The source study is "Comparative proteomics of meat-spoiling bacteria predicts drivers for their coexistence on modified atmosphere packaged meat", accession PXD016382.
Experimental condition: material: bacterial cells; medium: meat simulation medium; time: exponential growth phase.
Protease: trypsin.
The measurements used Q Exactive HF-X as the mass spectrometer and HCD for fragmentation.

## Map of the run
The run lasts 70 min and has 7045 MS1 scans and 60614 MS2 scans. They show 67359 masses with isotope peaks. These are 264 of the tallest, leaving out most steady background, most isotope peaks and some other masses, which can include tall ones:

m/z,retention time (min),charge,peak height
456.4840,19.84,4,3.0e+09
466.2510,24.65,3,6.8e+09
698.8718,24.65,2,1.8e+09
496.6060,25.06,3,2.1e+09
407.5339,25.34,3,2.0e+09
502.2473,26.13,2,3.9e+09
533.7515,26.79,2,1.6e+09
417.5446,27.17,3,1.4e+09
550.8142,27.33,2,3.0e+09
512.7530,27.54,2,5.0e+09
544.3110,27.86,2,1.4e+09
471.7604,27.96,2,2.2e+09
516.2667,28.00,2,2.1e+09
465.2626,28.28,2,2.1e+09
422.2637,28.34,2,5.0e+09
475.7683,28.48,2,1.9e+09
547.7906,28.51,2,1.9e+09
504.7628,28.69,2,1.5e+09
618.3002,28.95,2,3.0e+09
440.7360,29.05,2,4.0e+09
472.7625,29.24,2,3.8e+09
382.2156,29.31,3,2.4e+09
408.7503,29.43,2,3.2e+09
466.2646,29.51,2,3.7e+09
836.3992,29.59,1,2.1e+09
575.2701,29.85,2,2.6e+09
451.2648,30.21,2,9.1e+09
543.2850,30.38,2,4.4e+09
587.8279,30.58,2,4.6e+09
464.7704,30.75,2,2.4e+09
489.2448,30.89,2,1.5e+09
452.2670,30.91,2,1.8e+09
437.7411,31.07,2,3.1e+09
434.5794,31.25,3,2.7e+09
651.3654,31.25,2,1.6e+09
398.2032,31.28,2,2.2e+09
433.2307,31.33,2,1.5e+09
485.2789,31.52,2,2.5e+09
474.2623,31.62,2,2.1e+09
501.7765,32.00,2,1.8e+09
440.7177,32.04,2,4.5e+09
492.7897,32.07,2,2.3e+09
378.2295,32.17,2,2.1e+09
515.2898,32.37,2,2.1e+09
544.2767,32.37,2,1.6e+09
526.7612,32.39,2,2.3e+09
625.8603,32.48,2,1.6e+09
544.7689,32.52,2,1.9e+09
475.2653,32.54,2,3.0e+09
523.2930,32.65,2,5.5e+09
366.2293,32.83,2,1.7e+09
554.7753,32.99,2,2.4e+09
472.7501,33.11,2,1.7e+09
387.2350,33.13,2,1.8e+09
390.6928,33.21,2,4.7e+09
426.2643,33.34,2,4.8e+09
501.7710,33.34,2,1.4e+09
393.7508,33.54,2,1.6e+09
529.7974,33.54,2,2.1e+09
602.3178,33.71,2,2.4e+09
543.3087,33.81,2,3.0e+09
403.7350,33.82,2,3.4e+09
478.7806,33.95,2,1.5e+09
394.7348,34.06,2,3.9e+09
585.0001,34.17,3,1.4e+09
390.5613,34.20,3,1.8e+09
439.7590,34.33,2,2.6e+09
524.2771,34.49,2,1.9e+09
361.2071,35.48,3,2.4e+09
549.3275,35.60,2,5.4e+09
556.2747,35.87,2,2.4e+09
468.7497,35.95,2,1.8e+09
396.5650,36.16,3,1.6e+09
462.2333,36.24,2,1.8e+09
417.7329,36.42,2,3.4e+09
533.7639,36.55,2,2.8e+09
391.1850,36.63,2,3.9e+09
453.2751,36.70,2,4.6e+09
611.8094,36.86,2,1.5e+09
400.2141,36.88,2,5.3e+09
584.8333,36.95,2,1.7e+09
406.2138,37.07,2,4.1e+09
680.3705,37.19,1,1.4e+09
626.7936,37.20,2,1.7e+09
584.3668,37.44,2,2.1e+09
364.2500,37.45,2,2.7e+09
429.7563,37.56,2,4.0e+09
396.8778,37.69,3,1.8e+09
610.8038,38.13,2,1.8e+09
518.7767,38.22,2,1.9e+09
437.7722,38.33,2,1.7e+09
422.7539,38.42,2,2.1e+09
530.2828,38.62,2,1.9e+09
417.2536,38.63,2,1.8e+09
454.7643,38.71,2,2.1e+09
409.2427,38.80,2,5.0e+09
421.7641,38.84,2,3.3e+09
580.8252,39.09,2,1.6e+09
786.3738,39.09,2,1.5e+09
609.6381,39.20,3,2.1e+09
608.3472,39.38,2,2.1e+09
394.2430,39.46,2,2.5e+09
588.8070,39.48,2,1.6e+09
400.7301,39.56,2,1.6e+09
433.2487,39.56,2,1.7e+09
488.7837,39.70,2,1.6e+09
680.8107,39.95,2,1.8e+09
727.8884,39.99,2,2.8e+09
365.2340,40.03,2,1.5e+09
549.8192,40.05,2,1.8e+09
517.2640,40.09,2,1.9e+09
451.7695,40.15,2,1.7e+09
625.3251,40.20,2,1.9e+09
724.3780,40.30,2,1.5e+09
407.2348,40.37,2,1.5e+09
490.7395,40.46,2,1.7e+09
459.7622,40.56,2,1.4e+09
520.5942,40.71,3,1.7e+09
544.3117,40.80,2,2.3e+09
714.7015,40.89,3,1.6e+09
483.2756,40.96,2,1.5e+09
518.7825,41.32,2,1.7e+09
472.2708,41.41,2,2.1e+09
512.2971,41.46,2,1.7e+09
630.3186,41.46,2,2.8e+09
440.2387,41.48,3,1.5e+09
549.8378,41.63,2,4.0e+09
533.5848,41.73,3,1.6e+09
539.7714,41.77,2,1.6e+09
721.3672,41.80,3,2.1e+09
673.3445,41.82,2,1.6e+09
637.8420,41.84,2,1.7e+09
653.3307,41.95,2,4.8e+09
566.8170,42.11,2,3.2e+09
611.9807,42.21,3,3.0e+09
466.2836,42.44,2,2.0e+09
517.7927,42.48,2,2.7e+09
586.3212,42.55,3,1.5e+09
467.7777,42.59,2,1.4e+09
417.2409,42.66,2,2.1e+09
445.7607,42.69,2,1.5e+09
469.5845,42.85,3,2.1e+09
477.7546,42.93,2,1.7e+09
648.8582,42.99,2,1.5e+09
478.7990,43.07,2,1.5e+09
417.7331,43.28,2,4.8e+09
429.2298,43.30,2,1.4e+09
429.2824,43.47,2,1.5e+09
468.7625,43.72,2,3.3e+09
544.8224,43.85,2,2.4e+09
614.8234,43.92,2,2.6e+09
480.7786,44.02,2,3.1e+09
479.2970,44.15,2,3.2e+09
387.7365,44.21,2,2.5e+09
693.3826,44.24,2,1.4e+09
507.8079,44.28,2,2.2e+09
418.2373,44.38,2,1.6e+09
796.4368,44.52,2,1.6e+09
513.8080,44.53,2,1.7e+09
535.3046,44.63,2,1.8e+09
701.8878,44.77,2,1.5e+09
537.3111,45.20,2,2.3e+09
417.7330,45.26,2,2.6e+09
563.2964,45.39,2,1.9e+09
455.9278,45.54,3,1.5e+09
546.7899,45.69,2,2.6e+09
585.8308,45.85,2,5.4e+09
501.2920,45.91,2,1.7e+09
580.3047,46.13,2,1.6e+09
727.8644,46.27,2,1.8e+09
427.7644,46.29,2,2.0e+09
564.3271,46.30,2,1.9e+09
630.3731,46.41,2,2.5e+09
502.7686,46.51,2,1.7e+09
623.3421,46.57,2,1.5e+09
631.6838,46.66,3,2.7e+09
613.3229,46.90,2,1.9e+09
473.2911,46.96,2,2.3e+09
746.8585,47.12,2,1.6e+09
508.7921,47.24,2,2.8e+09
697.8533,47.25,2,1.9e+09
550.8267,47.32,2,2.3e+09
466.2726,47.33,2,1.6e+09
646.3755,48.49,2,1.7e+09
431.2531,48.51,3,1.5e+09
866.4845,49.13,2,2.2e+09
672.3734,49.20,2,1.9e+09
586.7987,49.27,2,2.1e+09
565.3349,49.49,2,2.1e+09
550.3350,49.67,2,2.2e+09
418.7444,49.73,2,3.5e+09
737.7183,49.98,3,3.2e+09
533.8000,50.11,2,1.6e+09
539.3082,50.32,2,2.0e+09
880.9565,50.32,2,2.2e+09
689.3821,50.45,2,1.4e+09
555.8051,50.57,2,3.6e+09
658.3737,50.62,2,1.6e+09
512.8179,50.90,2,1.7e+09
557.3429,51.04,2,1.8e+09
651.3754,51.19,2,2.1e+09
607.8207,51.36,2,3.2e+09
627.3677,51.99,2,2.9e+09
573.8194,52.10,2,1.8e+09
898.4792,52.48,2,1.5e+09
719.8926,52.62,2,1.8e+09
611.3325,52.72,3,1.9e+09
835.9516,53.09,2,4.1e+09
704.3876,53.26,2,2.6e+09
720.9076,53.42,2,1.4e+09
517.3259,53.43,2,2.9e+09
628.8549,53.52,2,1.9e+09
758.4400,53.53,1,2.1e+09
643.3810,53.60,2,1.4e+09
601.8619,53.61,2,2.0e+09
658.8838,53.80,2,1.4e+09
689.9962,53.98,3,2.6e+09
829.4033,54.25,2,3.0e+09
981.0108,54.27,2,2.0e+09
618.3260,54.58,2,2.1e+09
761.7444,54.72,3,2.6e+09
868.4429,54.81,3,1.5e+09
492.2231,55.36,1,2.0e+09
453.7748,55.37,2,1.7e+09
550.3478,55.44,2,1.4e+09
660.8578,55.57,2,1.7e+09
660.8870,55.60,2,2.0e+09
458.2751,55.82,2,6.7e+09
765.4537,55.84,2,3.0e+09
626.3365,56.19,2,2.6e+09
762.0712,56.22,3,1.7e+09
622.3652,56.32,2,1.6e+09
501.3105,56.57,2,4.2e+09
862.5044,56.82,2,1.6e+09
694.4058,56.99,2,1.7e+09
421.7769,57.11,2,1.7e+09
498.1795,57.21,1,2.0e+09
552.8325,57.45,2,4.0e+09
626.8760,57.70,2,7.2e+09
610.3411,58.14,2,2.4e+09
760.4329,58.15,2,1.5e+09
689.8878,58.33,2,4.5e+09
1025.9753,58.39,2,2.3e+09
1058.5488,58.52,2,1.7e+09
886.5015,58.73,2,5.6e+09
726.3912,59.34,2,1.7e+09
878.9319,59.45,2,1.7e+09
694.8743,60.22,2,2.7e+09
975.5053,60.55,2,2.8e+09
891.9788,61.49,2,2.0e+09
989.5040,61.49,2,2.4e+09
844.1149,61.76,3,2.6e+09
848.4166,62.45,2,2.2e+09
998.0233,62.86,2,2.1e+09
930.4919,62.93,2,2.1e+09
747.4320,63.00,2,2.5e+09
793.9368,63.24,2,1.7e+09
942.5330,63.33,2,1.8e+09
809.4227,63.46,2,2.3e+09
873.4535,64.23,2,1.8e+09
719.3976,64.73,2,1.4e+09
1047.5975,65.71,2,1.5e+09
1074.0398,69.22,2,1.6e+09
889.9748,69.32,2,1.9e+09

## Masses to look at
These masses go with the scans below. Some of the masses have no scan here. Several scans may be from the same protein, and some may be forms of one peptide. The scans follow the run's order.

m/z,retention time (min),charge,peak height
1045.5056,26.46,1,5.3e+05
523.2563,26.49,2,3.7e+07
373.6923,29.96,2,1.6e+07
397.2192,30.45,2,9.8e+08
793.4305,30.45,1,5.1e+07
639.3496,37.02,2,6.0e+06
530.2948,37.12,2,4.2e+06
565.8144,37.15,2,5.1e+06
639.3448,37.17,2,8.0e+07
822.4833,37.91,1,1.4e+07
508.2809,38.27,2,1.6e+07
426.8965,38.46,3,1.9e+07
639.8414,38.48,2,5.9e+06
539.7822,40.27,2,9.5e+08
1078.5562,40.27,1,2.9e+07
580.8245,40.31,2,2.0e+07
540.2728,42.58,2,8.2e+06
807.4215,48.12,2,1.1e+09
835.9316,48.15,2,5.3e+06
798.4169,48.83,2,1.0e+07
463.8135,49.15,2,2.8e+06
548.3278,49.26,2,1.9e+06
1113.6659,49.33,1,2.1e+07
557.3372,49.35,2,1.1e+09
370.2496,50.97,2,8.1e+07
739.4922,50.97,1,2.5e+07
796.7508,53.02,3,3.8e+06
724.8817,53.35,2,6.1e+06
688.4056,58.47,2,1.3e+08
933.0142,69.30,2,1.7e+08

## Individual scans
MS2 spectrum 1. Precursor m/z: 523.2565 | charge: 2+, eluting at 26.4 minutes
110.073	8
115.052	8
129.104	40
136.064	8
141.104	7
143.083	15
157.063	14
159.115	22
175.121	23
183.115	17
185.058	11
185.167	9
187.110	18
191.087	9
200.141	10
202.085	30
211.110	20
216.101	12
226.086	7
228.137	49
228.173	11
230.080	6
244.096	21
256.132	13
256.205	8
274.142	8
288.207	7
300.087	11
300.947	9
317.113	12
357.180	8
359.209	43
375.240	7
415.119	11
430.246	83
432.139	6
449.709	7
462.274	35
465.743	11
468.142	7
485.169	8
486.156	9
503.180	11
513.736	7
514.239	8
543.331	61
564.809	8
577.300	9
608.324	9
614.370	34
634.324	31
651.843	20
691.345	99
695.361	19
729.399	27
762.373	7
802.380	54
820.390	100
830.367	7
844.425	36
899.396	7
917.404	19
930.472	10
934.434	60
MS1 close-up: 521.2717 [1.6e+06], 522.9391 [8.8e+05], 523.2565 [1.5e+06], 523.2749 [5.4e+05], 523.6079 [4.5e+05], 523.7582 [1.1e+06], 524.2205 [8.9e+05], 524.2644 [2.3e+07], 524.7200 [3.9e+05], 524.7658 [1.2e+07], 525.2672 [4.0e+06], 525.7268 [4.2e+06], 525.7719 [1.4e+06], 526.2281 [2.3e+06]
Possible identities:
  SNDDAIAPSR, 99%
Source protein: Large ribosomal subunit protein uL10 (rplJ, A0A9Q3SWT2)
Fragment annotation: 175.121 -> y1, 185.058 -> b2-NH3, 202.085 -> b2, 256.132 -> internal APS, 300.087 -> b3-NH3, 317.113 -> b3, 359.209 -> y3, 415.119 -> b4-NH3, 430.246 -> y4, 432.139 -> b4, 485.169 -> b5-H2O, 486.156 -> b5-NH3, 503.180 -> b5, 543.331 -> y5, 614.370 -> y6, 729.399 -> y7, 844.425 -> y8

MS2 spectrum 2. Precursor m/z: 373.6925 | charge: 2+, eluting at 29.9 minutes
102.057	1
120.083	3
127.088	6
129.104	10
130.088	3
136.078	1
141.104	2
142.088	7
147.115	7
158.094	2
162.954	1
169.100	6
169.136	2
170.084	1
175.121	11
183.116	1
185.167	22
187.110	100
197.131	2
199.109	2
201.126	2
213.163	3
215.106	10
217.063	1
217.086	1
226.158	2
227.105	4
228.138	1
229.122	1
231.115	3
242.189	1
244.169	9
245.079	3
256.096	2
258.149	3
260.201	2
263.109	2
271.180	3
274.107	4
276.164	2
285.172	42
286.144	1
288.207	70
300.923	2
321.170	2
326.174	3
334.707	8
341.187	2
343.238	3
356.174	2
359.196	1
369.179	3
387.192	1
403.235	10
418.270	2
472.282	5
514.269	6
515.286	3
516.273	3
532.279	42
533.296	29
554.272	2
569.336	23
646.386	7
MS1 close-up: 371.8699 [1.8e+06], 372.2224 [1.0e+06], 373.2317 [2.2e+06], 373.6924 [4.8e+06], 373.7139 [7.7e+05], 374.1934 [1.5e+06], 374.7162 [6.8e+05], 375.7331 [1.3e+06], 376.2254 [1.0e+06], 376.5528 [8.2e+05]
Possible identities: unidentified

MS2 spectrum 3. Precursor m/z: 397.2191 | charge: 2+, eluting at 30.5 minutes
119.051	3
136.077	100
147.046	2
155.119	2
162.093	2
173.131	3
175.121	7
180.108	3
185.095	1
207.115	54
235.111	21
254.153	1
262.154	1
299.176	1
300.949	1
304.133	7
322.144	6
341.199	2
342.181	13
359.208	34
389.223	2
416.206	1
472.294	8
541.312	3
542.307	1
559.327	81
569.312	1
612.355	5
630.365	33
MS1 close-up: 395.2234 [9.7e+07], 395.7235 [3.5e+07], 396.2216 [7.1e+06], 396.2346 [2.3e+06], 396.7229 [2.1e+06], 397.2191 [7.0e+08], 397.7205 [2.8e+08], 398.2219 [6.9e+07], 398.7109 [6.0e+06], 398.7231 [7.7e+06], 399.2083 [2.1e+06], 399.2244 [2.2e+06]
Possible identities:
  YASLPSR, 99%
Source protein: Large ribosomal subunit protein uL10 (rplJ, A0A9Q3SWT2)
Fragment annotation: 136.077 -> imm Y, 175.121 -> y1, 185.095 -> internal PS, 207.115 -> a2, 235.111 -> b2, 262.154 -> y2, 304.133 -> b3-H2O, 322.144 -> b3, 341.199 -> y3-H2O, 342.181 -> y3-NH3, 359.208 -> y3, 472.294 -> y4, 541.312 -> y5-H2O, 559.327 -> y5, 612.355 -> y6-H2O, 630.365 -> y6

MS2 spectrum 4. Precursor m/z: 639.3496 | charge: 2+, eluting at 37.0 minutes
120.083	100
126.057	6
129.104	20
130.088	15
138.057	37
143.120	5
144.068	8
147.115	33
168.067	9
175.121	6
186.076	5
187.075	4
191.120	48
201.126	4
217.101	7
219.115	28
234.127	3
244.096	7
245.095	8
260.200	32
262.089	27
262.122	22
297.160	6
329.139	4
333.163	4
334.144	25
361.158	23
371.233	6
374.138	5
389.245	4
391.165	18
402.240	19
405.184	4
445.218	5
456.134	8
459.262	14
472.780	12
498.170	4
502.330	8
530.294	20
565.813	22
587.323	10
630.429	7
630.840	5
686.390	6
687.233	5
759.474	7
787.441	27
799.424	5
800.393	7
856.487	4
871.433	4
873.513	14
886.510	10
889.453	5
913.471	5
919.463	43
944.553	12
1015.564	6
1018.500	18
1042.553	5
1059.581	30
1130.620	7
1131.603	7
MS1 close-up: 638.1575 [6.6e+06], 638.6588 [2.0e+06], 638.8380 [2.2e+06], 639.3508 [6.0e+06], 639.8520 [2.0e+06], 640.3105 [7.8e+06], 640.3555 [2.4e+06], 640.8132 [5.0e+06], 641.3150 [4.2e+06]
Possible identities:
  FADANEKLEIK, 99%
Source protein: Large ribosomal subunit protein uL10 (rplJ, A0A9Q3SWT2)
Fragment annotation: 120.083 -> imm F, 129.104 -> y1-H2O, 130.088 -> y1-NH3, 147.115 -> y1, 187.075 -> internal AD, 191.120 -> a2, 219.115 -> b2, 244.096 -> internal NE, 260.200 -> y2, 334.144 -> b3, 371.233 -> y3-H2O, 389.245 -> y3, 405.184 -> b4, 472.780 -> y8++, 502.330 -> y4, 530.294 -> y9++, 565.813 -> y10++, 630.429 -> y5, 630.840 -> precursor-NH3++, 759.474 -> y6, 856.487 -> y7-NH3, 873.513 -> y7, 889.453 -> b8, 944.553 -> y8, 1018.500 -> b9, 1042.553 -> y9-NH3, 1059.581 -> y9, 1130.620 -> y10

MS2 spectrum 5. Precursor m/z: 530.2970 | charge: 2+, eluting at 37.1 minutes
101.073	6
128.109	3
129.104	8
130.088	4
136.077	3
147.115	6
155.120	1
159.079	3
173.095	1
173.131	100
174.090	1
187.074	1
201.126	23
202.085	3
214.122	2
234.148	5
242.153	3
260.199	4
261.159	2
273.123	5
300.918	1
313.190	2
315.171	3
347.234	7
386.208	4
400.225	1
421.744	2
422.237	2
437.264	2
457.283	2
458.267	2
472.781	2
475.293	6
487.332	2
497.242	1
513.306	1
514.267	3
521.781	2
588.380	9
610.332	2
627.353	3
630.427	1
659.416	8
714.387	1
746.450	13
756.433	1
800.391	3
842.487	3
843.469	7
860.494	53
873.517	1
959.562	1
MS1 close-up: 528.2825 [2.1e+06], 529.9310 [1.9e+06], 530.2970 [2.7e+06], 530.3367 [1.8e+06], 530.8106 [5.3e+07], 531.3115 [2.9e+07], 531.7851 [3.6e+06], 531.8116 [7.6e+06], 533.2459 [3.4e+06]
Relative to scan 4, the neutral mass is about 218.11 Da lighter. Recurring here: scan 4's y1, y2, y5, y7 and y8++. Shifted by that mass: scan 4's b4 to 187.074 (b2 here), b9 to 800.391 (b7 here).
Possible identities:
  DANEKLEIK, 75%
Source protein: Large ribosomal subunit protein uL10 (rplJ, A0A9Q3SWT2), if the peptide is right
Fragment annotation: 129.104 -> y1-H2O, 130.088 -> y1-NH3, 147.115 -> y1, 159.079 -> a2, 187.074 -> b2, 260.199 -> y2, 273.123 -> a3, 437.264 -> y7++, 472.781 -> y8++, 521.781 -> precursor-NH3++, 630.427 -> y5, 800.391 -> b7, 873.517 -> y7

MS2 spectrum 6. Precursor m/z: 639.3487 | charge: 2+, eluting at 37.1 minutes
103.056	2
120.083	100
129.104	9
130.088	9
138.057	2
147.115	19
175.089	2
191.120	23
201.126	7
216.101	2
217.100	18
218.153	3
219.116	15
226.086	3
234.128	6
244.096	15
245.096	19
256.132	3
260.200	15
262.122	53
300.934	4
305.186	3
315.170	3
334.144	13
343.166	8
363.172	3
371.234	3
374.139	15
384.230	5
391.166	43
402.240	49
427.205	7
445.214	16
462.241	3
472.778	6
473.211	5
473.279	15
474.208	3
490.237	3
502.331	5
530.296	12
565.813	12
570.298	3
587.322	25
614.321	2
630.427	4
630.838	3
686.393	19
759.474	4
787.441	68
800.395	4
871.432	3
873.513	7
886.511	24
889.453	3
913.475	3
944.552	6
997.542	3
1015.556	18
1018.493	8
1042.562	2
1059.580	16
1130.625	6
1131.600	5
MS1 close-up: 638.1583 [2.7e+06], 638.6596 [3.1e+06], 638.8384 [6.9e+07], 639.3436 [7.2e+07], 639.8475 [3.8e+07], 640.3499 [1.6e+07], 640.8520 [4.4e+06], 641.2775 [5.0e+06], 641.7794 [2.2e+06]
Same precursor as scan 4 and at about the same time. Shared peaks include scan 4's y6, y7, y8, y8++, y9, y9++, y10 and y10++.
Possible identities:
  FADANEKLEIK, 99%
Source protein: Large ribosomal subunit protein uL10 (rplJ, A0A9Q3SWT2)
Fragment annotation: 120.083 -> imm F, 129.104 -> y1-H2O, 130.088 -> y1-NH3, 147.115 -> y1, 191.120 -> a2, 219.116 -> b2, 260.200 -> y2, 334.144 -> b3, 371.234 -> y3-H2O, 472.778 -> y8++, 502.331 -> y4, 530.296 -> y9++, 565.813 -> y10++, 630.427 -> y5, 630.838 -> precursor-NH3++, 759.474 -> y6, 873.513 -> y7, 889.453 -> b8, 944.552 -> y8, 1018.493 -> b9, 1042.562 -> y9-NH3, 1059.580 -> y9, 1130.625 -> y10

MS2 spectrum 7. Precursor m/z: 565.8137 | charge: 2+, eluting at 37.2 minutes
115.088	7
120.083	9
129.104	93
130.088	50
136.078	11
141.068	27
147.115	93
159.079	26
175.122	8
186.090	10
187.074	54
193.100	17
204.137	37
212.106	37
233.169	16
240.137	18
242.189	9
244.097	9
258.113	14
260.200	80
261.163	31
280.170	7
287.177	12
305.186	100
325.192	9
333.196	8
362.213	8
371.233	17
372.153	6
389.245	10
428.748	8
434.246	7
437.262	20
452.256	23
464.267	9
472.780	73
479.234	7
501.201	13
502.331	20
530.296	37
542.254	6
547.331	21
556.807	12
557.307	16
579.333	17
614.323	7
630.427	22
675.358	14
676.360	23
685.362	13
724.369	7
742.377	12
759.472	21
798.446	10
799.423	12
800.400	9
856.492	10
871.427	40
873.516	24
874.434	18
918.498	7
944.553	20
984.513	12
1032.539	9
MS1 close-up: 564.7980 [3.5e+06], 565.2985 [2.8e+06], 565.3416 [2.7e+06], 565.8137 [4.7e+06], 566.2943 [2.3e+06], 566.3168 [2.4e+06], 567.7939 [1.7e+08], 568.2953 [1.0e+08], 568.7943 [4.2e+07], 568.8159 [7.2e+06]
Relative to scan 6, this peptide measures about 147.07 Da lighter. Recurring here: scan 6's y2, y4, y5, y6, y7, y8, y8++ and y9++. Moved by the same mass: that scan's b3 to 187.074 (b2 here), b8 to 742.377 (b7 here), b9 to 871.427 (b8 here).
Possible identities:
  ADANEKLEIK, 99%
Source protein: Large ribosomal subunit protein uL10 (rplJ, A0A9Q3SWT2)
Fragment annotation: 129.104 -> y1-H2O, 130.088 -> y1-NH3, 147.115 -> y1, 159.079 -> a2, 186.090 -> internal AN, 187.074 -> b2, 242.189 -> y2-H2O, 244.097 -> internal NE, 258.113 -> b3, 260.200 -> y2, 371.233 -> y3-H2O, 372.153 -> b4, 389.245 -> y3, 428.748 -> y7-NH3++, 437.262 -> y7++, 464.267 -> y8-NH3++, 472.780 -> y8++, 501.201 -> b5, 502.331 -> y4, 530.296 -> y9++, 556.807 -> precursor-H2O++, 557.307 -> precursor-H2O++ 13C, 630.427 -> y5, 724.369 -> b7-H2O, 742.377 -> b7, 759.472 -> y6, 856.492 -> y7-NH3, 871.427 -> b8, 873.516 -> y7, 944.553 -> y8, 984.513 -> b9

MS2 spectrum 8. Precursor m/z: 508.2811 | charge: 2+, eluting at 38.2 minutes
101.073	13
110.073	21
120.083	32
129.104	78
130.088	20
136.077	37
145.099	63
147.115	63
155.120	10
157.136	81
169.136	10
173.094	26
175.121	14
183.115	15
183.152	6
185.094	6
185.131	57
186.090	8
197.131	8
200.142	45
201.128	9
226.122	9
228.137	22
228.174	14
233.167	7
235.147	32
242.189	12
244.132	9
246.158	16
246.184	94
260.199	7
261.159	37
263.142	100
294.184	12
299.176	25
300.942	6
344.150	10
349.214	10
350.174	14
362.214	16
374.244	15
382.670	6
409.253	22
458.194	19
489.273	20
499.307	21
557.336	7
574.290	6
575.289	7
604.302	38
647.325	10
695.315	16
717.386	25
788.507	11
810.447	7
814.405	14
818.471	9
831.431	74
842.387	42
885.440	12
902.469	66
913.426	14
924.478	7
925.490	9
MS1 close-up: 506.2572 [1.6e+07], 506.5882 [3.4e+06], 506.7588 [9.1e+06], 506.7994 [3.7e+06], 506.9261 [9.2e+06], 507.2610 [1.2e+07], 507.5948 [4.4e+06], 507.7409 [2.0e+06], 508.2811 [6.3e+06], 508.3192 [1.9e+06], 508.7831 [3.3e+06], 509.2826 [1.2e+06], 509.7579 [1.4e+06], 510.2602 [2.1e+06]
Possible identities:
  IANLDDINK, 99%
Source protein: Large ribosomal subunit protein uL10 (rplJ, A0A9Q3SWT2)
Fragment annotation: 129.104 -> y1-H2O, 130.088 -> y1-NH3, 147.115 -> y1, 157.136 -> a2, 185.131 -> b2, 244.132 -> y2-NH3, 261.159 -> y2, 299.176 -> b3, 344.150 -> internal LDD, 374.244 -> y3, 458.194 -> internal NLDD, 489.273 -> y4, 604.302 -> y5, 717.386 -> y6, 814.405 -> y7-NH3, 831.431 -> y7, 885.440 -> y8-NH3, 902.469 -> y8

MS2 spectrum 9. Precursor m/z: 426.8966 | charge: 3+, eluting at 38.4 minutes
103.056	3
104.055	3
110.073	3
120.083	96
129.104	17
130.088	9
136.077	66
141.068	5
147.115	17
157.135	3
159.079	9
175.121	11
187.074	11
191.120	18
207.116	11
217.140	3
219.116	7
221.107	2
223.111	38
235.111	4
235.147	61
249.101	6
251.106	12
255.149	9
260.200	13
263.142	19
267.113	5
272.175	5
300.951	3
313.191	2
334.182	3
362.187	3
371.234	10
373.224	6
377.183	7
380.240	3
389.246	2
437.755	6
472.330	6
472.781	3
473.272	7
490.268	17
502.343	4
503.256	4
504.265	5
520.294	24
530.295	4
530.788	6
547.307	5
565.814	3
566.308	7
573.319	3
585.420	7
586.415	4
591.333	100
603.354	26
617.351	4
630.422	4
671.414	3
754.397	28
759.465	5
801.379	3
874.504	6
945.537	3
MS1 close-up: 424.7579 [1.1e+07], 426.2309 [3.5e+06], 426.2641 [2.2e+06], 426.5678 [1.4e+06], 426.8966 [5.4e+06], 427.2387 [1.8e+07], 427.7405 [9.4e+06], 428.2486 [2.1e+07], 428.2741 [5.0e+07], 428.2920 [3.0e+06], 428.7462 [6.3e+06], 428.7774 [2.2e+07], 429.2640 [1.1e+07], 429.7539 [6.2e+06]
Against scan 4, the neutral mass is about 0.98 Da heavier. Shared peaks include that scan's b2, y1, y2, y3, y5 and y6. Shifted by that mass, divided by the ion's charge: that scan's y7 to 874.504, y8 to 945.537, y8++ to 473.272, y9++ to 530.788, y10++ to 566.308.
Possible identities:
  FADAN[Deamidated]EKLEIK, 99%
Source protein: Large ribosomal subunit protein uL10 (rplJ, A0A9Q3SWT2)
Fragment annotation: 120.083 -> imm F, 129.104 -> y1-H2O, 130.088 -> y1-NH3, 147.115 -> y1, 191.120 -> a2, 219.116 -> b2, 260.200 -> y2, 371.234 -> y3-H2O, 380.240 -> y6++, 389.246 -> y3, 437.755 -> y7++, 473.272 -> y8++, 530.788 -> y9++, 566.308 -> y10++, 630.422 -> y5, 759.465 -> y6, 874.504 -> y7, 945.537 -> y8

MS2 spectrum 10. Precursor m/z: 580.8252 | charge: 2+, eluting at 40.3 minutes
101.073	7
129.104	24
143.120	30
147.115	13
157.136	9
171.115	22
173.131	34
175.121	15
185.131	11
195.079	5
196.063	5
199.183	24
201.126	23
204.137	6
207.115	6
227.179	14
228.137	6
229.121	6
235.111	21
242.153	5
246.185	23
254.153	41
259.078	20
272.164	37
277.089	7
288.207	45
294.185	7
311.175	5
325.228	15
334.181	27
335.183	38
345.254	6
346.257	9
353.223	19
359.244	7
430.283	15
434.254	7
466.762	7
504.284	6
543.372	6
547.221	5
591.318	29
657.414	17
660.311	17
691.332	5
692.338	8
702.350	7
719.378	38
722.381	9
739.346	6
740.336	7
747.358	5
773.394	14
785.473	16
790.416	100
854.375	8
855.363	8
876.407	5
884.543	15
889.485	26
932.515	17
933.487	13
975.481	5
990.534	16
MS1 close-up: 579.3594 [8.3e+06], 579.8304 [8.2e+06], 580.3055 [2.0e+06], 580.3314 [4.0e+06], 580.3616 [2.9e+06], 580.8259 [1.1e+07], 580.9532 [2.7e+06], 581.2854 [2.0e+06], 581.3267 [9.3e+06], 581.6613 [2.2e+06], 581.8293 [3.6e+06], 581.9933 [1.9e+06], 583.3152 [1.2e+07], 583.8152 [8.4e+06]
Possible identities:
  GLTVAQSTDLR, 99%
Source protein: Large ribosomal subunit protein uL10 (rplJ, A0A9Q3SWT2)
Fragment annotation: 101.073 -> imm Q, 143.120 -> a2, 171.115 -> b2, 173.131 -> internal TV-CO, 175.121 -> y1, 201.126 -> internal TV, 229.121 -> internal DL, 254.153 -> b3-H2O, 272.164 -> b3, 288.207 -> y2, 353.223 -> b4-H2O, 504.284 -> y4, 591.318 -> y5, 702.350 -> y6-NH3, 719.378 -> y6, 773.394 -> y7-NH3, 790.416 -> y7, 889.485 -> y8, 990.534 -> y9

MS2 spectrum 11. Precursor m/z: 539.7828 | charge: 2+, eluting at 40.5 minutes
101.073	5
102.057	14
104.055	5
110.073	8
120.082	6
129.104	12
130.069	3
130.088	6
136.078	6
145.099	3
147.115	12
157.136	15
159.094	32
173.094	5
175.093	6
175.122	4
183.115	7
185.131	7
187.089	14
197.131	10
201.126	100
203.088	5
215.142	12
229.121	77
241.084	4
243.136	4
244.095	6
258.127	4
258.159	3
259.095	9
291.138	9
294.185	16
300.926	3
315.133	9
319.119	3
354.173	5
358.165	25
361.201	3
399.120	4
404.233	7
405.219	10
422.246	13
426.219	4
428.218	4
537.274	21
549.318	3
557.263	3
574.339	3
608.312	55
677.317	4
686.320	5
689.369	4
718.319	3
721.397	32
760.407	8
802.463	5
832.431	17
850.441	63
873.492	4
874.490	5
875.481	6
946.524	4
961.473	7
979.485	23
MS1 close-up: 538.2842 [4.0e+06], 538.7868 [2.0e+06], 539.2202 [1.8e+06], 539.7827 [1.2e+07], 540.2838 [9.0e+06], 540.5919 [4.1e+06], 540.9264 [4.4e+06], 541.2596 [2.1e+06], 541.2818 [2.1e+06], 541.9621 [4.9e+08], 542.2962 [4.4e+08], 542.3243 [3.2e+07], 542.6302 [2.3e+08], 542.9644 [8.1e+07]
Possible identities:
  VEEIADQFK, 99%
Source protein: Large ribosomal subunit protein uL10 (rplJ, A0A9Q3SWT2)
Fragment annotation: 101.073 -> imm Q, 102.057 -> imm E, 120.082 -> imm F, 129.104 -> y1-H2O, 130.088 -> y1-NH3, 147.115 -> y1, 157.136 -> internal IA-CO, 185.131 -> internal IA, 201.126 -> a2, 215.142 -> internal EI-CO, 229.121 -> b2, 241.084 -> internal EE-H2O, 243.136 -> internal EI, 244.095 -> internal DQ, 259.095 -> internal EE, 294.185 -> y2, 315.133 -> internal ADQ, 358.165 -> b3, 361.201 -> y6++, 404.233 -> y3-H2O, 405.219 -> y3-NH3, 422.246 -> y3, 428.218 -> internal IADQ, 537.274 -> y4, 608.312 -> y5, 721.397 -> y6, 832.431 -> y7-H2O, 850.441 -> y7, 961.473 -> y8-H2O, 979.485 -> y8

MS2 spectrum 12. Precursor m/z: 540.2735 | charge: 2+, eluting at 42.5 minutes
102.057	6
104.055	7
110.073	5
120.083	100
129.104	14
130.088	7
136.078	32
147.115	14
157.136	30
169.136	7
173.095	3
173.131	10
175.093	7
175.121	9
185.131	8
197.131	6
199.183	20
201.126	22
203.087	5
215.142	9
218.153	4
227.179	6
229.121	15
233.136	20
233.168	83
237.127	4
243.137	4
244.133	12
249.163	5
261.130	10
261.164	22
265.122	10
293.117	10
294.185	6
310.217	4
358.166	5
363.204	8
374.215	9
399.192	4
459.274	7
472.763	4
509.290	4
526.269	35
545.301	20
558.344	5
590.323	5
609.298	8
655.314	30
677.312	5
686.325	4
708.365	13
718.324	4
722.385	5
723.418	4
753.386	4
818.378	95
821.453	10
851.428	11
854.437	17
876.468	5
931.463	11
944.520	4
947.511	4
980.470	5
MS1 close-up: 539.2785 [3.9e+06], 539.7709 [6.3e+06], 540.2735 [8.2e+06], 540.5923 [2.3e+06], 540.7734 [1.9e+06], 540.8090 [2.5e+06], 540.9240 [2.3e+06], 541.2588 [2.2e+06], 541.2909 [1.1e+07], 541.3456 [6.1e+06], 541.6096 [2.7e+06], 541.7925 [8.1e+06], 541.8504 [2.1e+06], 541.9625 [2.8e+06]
Compared with scan 11, this peptide measures about 0.98 Da heavier. Shared peaks include scan 11's b2, b3, y1 and y2. Moved by the same mass: that scan's y5 to 609.298, y6 to 722.385, y7 to 851.428, y8 to 980.470.
Possible identities:
  VEEIADQ[Deamidated]FK, 90%
Source protein: Large ribosomal subunit protein uL10 (rplJ, A0A9Q3SWT2)
Fragment annotation: 102.057 -> imm E, 120.083 -> imm F, 129.104 -> y1-H2O, 130.088 -> y1-NH3, 147.115 -> y1, 201.126 -> a2, 229.121 -> b2, 294.185 -> y2, 358.166 -> b3, 609.298 -> y5, 722.385 -> y6, 851.428 -> y7, 980.470 -> y8

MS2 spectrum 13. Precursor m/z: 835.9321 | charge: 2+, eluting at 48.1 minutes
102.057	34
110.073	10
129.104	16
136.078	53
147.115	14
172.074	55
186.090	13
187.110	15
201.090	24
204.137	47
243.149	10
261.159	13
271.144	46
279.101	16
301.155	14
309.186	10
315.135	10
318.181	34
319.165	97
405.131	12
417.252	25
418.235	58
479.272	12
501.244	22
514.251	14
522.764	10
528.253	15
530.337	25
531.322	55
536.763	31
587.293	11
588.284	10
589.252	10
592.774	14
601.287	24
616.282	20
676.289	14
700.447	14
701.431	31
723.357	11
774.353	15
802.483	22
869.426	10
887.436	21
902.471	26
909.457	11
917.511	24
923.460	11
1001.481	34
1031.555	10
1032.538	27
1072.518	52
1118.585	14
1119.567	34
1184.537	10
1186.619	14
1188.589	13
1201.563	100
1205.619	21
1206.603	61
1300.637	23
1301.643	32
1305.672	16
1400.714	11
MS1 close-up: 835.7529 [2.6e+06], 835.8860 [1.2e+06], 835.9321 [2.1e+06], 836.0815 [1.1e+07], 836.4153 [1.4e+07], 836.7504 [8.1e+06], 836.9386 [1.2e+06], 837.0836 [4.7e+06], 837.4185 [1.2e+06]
Possible identities:
  [Carbamidomethyl]-GGVVDGNIANLDDINK, 40%
Source protein: Large ribosomal subunit protein uL10 (rplJ, A0A9Q3SWT2), if the peptide is right
Fragment annotation: 129.104 -> y1-H2O, 147.115 -> y1, 172.074 -> b2, 243.149 -> a3, 261.159 -> y2, 271.144 -> b3, 902.471 -> y8, 1186.619 -> y11, 1301.643 -> y12, 1400.714 -> y13

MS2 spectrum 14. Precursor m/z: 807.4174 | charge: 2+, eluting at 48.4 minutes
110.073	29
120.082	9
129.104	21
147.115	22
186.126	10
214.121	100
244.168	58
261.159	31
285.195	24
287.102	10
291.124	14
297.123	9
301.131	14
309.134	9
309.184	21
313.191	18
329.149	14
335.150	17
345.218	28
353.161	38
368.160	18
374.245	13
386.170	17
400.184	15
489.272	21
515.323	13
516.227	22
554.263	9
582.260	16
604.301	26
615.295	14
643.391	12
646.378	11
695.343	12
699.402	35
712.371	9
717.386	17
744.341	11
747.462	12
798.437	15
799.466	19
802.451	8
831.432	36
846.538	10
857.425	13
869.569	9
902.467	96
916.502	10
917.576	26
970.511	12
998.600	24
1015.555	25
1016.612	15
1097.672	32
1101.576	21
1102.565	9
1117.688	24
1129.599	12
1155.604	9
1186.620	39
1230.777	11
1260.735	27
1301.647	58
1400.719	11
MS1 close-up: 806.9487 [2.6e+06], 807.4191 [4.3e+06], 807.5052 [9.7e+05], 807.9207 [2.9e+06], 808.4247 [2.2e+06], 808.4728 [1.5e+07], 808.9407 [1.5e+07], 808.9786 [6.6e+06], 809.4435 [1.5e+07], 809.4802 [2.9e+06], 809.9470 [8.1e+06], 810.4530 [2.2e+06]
Against scan 8, this peptide measures about 598.27 Da heavier. Shared peaks include that scan's y1, y2, y3, y4, y5, y6, y7 and y8.
Possible identities:
  GGVVDGNIANLDDINK, 99%
Source protein: Large ribosomal subunit protein uL10 (rplJ, A0A9Q3SWT2)
Fragment annotation: 129.104 -> y1-H2O, 147.115 -> y1, 186.126 -> a3, 214.121 -> b3, 261.159 -> y2, 285.195 -> a4, 287.102 -> internal DGN, 313.191 -> b4, 374.245 -> y3, 386.170 -> internal VDGN, 489.272 -> y4, 582.260 -> b7-NH3, 604.301 -> y5, 695.343 -> b8-NH3, 712.371 -> b8, 717.386 -> y6, 831.432 -> y7, 902.467 -> y8, 1015.555 -> y9, 1129.599 -> y10, 1186.620 -> y11, 1301.647 -> y12, 1400.719 -> y13
Looks chimeric with: NTHYVELIQGITPK (2+), giving 244.168 -> y2, 345.218 -> y3, 353.161 -> b3, 515.323 -> y5, 516.227 -> b4, 615.295 -> b5, 744.341 -> b6, 857.425 -> b7, 970.511 -> b8, 998.600 -> y9, 1097.672 -> y10, 1260.735 -> y11

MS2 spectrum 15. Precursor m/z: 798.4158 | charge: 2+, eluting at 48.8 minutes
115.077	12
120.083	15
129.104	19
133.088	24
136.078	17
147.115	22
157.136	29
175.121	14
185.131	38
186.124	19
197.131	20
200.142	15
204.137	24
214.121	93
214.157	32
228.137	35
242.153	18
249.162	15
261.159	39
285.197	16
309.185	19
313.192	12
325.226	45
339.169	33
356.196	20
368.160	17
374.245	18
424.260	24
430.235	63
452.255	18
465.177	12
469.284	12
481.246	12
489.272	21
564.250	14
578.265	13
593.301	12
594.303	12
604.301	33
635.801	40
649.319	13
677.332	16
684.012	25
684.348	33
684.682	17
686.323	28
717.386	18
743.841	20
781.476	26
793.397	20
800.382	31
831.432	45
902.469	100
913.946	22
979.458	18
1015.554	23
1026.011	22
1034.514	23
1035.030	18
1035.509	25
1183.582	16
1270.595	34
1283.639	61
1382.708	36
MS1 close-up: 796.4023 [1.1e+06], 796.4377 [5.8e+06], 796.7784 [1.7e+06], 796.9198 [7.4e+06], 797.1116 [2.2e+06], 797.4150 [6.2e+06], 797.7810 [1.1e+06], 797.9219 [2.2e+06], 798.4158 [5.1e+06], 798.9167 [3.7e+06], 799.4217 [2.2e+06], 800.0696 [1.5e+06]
Compared with scan 14, this peptide measures about 18.00 Da lighter. Recurring here: scan 14's y2, y3, y4, y5, y6, y7, y8 and y9. Shifted by that mass: that scan's y12 to 1283.639, y13 to 1382.708.
Possible identities:
  GGVVD[Dehydrated]GNIANLDDINK, 85%
Source protein: Large ribosomal subunit protein uL10 (rplJ, A0A9Q3SWT2)
Fragment annotation: 129.104 -> y1-H2O, 147.115 -> y1, 186.124 -> a3, 214.121 -> b3, 261.159 -> y2, 285.197 -> a4, 313.192 -> b4, 356.196 -> internal GNIA, 368.160 -> internal VD[Dehydrated]GN, 374.245 -> y3, 489.272 -> y4, 564.250 -> b7-NH3, 604.301 -> y5, 677.332 -> b8-NH3, 717.386 -> y6, 831.432 -> y7, 902.469 -> y8, 1015.554 -> y9, 1283.639 -> y12, 1382.708 -> y13

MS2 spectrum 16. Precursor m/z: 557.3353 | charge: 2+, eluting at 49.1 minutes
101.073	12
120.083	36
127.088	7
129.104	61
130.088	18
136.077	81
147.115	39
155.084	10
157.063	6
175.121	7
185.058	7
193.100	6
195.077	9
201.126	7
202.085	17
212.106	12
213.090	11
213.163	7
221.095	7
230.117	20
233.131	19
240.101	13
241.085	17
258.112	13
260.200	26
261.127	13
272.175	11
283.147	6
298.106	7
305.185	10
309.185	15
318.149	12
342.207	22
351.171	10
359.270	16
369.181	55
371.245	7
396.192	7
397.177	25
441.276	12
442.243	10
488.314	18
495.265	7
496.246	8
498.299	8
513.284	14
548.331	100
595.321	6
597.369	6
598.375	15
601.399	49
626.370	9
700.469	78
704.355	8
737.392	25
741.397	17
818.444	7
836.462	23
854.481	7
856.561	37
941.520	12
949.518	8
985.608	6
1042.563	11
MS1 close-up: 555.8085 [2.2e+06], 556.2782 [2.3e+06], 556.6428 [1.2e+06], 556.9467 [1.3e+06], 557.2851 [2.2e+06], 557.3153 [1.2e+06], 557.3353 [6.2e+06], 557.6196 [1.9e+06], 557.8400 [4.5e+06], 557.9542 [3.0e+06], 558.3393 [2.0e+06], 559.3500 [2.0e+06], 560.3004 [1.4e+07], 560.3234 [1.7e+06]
Possible identities:
  QEGVVLEVIK, 99%
Source protein: Large ribosomal subunit protein uL10 (rplJ, A0A9Q3SWT2)
Fragment annotation: 101.073 -> a1, 129.104 -> y1-H2O, 130.088 -> y1-NH3, 147.115 -> y1, 213.163 -> internal VL, 230.117 -> a2, 240.101 -> b2-H2O, 241.085 -> b2-NH3, 258.112 -> b2, 260.200 -> y2, 298.106 -> b3-NH3, 342.207 -> internal VLE, 359.270 -> y3, 396.192 -> b4-H2O, 397.177 -> b4-NH3, 441.276 -> internal VVLE, 488.314 -> y4, 495.265 -> b5-H2O, 496.246 -> b5-NH3, 548.331 -> precursor-H2O++, 601.399 -> y5, 700.469 -> y6, 737.392 -> b7-H2O, 836.462 -> b8-H2O, 854.481 -> b8, 856.561 -> y8, 985.608 -> y9

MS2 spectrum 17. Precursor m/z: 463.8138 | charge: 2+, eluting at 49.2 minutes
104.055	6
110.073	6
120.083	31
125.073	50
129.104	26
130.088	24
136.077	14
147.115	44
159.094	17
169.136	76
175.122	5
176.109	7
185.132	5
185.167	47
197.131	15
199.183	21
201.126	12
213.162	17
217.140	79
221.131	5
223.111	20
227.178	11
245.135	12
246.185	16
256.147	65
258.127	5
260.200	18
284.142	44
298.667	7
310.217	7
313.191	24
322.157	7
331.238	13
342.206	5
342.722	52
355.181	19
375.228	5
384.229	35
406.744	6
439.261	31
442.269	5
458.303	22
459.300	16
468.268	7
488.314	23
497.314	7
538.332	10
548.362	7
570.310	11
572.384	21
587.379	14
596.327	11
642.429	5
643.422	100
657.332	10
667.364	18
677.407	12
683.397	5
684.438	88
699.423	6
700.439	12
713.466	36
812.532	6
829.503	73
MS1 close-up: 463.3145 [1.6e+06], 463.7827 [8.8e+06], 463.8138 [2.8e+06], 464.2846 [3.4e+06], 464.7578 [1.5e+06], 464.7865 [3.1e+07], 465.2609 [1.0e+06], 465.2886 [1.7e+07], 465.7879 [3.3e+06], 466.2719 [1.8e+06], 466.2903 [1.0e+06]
Possible identities: unknown

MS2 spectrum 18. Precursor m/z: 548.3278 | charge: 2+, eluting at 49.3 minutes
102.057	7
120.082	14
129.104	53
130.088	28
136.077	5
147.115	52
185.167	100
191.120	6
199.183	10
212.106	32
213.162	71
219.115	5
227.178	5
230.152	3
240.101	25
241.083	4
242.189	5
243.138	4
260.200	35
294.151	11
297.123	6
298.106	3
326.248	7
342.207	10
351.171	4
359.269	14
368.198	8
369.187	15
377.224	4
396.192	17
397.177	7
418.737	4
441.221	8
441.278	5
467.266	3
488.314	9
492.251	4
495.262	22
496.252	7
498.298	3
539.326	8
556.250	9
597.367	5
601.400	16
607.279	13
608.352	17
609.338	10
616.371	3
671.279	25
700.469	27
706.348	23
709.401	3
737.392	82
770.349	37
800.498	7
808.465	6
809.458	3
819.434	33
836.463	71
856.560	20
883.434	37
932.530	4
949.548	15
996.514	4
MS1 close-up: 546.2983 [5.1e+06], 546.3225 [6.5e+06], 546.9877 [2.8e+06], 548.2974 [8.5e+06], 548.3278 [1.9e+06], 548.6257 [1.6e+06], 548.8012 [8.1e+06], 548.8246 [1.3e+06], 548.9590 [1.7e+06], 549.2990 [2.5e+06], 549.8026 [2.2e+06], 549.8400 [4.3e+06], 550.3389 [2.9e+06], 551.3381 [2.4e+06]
Against scan 16, the neutral mass is about 18.01 Da lighter. The peaks in common include that scan's y1, y2, y3, y4, y5, y6 and y8. Moved by the same mass: scan 16's b2 to 240.101, b8 to 836.463.
Possible identities:
  QE[Dehydrated]GVVLEVIK, 85%
Source protein: Large ribosomal subunit protein uL10 (rplJ, A0A9Q3SWT2)
Fragment annotation: 102.057 -> imm E, 129.104 -> y1-H2O, 130.088 -> y1-NH3, 147.115 -> y1, 185.167 -> internal VL-CO, 212.106 -> a2, 213.162 -> internal VL, 240.101 -> b2, 242.189 -> y2-H2O, 243.138 -> internal LE, 260.200 -> y2, 297.123 -> b3, 342.207 -> internal VLE, 359.269 -> y3, 368.198 -> a4, 396.192 -> b4, 441.278 -> internal VVLE, 467.266 -> a5, 488.314 -> y4, 495.262 -> b5, 539.326 -> precursor-H2O++, 601.400 -> y5, 608.352 -> b6, 700.469 -> y6, 709.401 -> a7, 737.392 -> b7, 808.465 -> a8, 819.434 -> b8-NH3, 836.463 -> b8, 856.560 -> y8, 949.548 -> b9

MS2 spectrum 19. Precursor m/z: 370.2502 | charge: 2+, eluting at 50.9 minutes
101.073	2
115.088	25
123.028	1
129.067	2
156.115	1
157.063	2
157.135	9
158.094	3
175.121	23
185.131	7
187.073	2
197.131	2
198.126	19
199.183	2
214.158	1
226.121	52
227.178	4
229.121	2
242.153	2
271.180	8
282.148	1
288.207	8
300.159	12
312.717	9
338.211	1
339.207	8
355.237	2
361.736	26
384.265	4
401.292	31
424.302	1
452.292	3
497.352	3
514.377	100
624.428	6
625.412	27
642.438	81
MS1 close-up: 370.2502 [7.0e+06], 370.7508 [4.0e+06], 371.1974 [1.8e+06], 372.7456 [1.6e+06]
Possible identities:
  VLS[Dehydrated]GLIR, 85%
Source protein: ABC-F family ATP-binding cassette domain-containing protein (KIJ12_06155, A0A9Q3XT38)
Fragment annotation: 158.094 -> y1-NH3, 175.121 -> y1, 271.180 -> y2-NH3, 288.207 -> y2, 339.207 -> b4, 361.736 -> precursor-NH3++, 384.265 -> y3-NH3, 401.292 -> y3, 452.292 -> b5

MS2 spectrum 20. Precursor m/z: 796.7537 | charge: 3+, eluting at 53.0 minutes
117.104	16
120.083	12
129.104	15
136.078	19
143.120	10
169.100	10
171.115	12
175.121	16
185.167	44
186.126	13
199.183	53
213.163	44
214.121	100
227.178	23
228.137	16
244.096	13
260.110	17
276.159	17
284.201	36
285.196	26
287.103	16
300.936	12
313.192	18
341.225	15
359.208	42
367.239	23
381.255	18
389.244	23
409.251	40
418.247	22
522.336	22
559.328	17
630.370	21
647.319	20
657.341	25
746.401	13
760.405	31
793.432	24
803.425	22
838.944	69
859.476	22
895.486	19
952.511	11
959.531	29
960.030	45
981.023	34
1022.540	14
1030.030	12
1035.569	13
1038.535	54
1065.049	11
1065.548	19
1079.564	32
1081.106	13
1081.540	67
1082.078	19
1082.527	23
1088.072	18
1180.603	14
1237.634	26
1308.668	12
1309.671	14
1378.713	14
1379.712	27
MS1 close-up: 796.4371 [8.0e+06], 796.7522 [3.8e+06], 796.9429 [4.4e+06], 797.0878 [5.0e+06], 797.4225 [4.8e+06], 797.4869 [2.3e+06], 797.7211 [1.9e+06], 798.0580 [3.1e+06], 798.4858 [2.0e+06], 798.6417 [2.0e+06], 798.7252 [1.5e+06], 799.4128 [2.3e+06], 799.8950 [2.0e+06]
Relative to scan 14, the neutral mass is about 774.42 Da heavier. Recurring here: scan 14's b3 and b4. Shifted by that mass: that scan's y2 to 1035.569 (y9 here), y5 to 1378.713 (y12 here).
Possible identities:
  GGVVDGNIANLDDINKYASLPSR, 99%
Source protein: Large ribosomal subunit protein uL10 (rplJ, A0A9Q3SWT2)
Fragment annotation: 136.078 -> imm Y, 175.121 -> y1, 186.126 -> a3, 214.121 -> b3, 228.137 -> y4-NH3++, 285.196 -> a4, 287.103 -> internal DGN, 313.192 -> b4, 359.208 -> y3, 559.328 -> y5, 630.370 -> y6, 746.401 -> y13++, 793.432 -> y7, 803.425 -> y14++, 838.944 -> y15++, 895.486 -> y16++, 952.511 -> y17++, 981.023 -> y18++, 1030.030 -> y19-NH3++, 1035.569 -> y9, 1038.535 -> y19++, 1079.564 -> y20-NH3++, 1088.072 -> y20++, 1378.713 -> y12
Looks chimeric with: IVAAGTGYVLNDGSVR (2+), giving 213.163 -> b2, 284.201 -> b3, 418.247 -> y4, 647.319 -> y6, 760.405 -> y7, 859.476 -> y8, 1022.540 -> y9, 1237.634 -> y12, 1308.668 -> y13, 1379.712 -> y14

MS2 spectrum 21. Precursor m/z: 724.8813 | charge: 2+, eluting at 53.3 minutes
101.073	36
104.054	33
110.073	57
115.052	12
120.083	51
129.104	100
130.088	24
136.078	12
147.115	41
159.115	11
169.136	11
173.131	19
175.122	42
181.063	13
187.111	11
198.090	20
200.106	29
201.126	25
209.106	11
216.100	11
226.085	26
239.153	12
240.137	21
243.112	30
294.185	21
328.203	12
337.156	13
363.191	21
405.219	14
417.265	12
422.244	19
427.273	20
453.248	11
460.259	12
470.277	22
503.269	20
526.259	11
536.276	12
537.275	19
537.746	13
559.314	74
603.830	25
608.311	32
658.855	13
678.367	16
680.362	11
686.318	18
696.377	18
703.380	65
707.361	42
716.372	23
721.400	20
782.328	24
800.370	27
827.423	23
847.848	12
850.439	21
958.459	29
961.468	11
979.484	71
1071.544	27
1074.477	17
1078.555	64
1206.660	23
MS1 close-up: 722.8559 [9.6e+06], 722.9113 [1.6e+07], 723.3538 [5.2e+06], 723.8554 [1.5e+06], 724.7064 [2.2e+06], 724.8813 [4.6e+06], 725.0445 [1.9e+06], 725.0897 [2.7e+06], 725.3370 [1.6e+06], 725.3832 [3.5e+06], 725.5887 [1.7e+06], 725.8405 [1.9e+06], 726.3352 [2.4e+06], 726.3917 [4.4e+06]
Compared with scan 11, this peptide measures about 370.20 Da heavier. The peaks in common include scan 11's y1, y2, y3, y4, y5, y6, y7 and y8.
Possible identities:
  [Carbamyl]-AQKVEEIADQFK, 85%
Source protein: Large ribosomal subunit protein uL10 (rplJ, A0A9Q3SWT2)
Fragment annotation: 101.073 -> imm Q, 115.052 -> b1, 120.083 -> imm F, 129.104 -> y1-H2O, 130.088 -> y1-NH3, 147.115 -> y1, 226.085 -> b2-NH3, 243.112 -> b2, 294.185 -> y2, 405.219 -> y3-NH3, 422.244 -> y3, 453.248 -> b4-NH3, 470.277 -> b4, 537.275 -> y4, 603.830 -> y10++, 608.311 -> y5, 658.855 -> y11-H2O++, 703.380 -> y6-H2O, 716.372 -> precursor-NH3++, 721.400 -> y6, 850.439 -> y7, 961.468 -> y8-H2O, 979.484 -> y8, 1078.555 -> y9, 1206.660 -> y10

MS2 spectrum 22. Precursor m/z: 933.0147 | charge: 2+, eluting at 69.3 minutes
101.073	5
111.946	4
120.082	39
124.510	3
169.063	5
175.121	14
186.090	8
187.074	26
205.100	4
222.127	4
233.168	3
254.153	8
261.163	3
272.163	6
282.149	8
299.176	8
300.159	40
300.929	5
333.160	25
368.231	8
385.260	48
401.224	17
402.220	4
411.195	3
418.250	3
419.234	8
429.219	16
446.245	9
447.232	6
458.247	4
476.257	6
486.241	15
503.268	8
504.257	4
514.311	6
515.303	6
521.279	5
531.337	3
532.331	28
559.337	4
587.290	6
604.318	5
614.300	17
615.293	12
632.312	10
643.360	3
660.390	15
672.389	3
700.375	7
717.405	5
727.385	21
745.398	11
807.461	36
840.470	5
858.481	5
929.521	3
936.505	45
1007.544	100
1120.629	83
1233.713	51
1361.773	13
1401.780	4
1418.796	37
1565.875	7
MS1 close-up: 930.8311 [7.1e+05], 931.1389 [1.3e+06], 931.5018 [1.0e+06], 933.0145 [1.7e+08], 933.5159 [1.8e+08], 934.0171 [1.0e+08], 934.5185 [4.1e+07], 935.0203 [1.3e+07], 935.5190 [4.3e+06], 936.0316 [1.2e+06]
Possible identities:
  EGLFGQLLAEFQFPIR, 99%
Source protein: Large ribosomal subunit protein uL10 (rplJ, A0A9Q3SWT2)
Fragment annotation: 101.073 -> imm Q, 120.082 -> imm F, 169.063 -> b2-H2O, 175.121 -> y1, 186.090 -> internal GQ, 187.074 -> b2, 205.100 -> internal FG, 233.168 -> internal LF-CO, 261.163 -> internal LF, 272.163 -> a3, 282.149 -> b3-H2O, 299.176 -> internal GQL, 300.159 -> b3, 333.160 -> internal FGQ, 368.231 -> y3-NH3, 385.260 -> y3, 419.234 -> a4, 429.219 -> b4-H2O, 446.245 -> internal LFGQ, 447.232 -> b4, 476.257 -> a5, 486.241 -> b5-H2O, 504.257 -> b5, 515.303 -> y4-NH3, 532.331 -> y4, 604.318 -> a6, 614.300 -> b6-H2O, 632.312 -> b6, 643.360 -> y5-NH3, 660.390 -> y5, 672.389 -> y11-H2O++, 717.405 -> a7, 727.385 -> b7-H2O, 745.398 -> b7, 807.461 -> y6, 840.470 -> b8-H2O, 858.481 -> b8, 929.521 -> b9, 936.505 -> y7, 1007.544 -> y8, 1120.629 -> y9, 1233.713 -> y10, 1361.773 -> y11, 1401.780 -> y12-NH3, 1418.796 -> y12, 1565.875 -> y13

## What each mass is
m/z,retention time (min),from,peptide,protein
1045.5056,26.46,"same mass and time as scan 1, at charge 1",SNDDAIAPSR,rplJ
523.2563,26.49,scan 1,SNDDAIAPSR,rplJ
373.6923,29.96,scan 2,not assigned,-
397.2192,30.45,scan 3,YASLPSR,rplJ
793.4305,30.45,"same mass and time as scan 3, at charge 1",YASLPSR,rplJ
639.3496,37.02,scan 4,FADANEKLEIK,rplJ
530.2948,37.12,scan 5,DANEKLEIK (uncertain),"rplJ, if the peptide is right"
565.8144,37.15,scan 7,ADANEKLEIK,rplJ
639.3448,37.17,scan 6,FADANEKLEIK,rplJ
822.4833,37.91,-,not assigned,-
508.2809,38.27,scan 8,IANLDDINK,rplJ
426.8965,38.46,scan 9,FADAN[Deamidated]EKLEIK,rplJ
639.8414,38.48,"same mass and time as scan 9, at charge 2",FADAN[Deamidated]EKLEIK,rplJ
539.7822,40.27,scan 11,VEEIADQFK,rplJ
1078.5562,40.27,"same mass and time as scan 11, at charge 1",VEEIADQFK,rplJ
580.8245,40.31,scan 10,GLTVAQSTDLR,rplJ
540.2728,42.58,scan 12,VEEIADQ[Deamidated]FK,rplJ
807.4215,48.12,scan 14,GGVVDGNIANLDDINK,rplJ
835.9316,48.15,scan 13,[Carbamidomethyl]-GGVVDGNIANLDDINK (only a guess),"rplJ, if the peptide is right"
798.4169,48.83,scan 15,GGVVD[Dehydrated]GNIANLDDINK,rplJ
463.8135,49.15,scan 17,not assigned,-
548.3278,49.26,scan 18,QE[Dehydrated]GVVLEVIK,rplJ
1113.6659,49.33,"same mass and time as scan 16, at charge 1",QEGVVLEVIK,rplJ
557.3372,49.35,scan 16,QEGVVLEVIK,rplJ
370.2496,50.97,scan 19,VLS[Dehydrated]GLIR,ABC-F family ATP-binding cassette domain-containing protein (A0A9Q3XT38)
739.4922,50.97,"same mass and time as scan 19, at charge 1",VLS[Dehydrated]GLIR,ABC-F family ATP-binding cassette domain-containing protein (A0A9Q3XT38)
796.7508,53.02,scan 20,GGVVDGNIANLDDINKYASLPSR,rplJ
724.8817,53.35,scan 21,[Carbamyl]-AQKVEEIADQFK,rplJ
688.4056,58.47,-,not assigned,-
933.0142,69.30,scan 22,EGLFGQLLAEFQFPIR,rplJ

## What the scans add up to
- Scans 1, 3, 4, 6, 7, 8, 9, 10, 11, 12, 14, 15, 16, 18, 20, 21 and 22: 12 peptides of Large ribosomal subunit protein uL10 (rplJ, A0A9Q3SWT2). These scans cover residues 10-21, 33-43, 48-57, 86-95 and 100-149 of its 186 residues. Scans 5 and 13 may belong here too.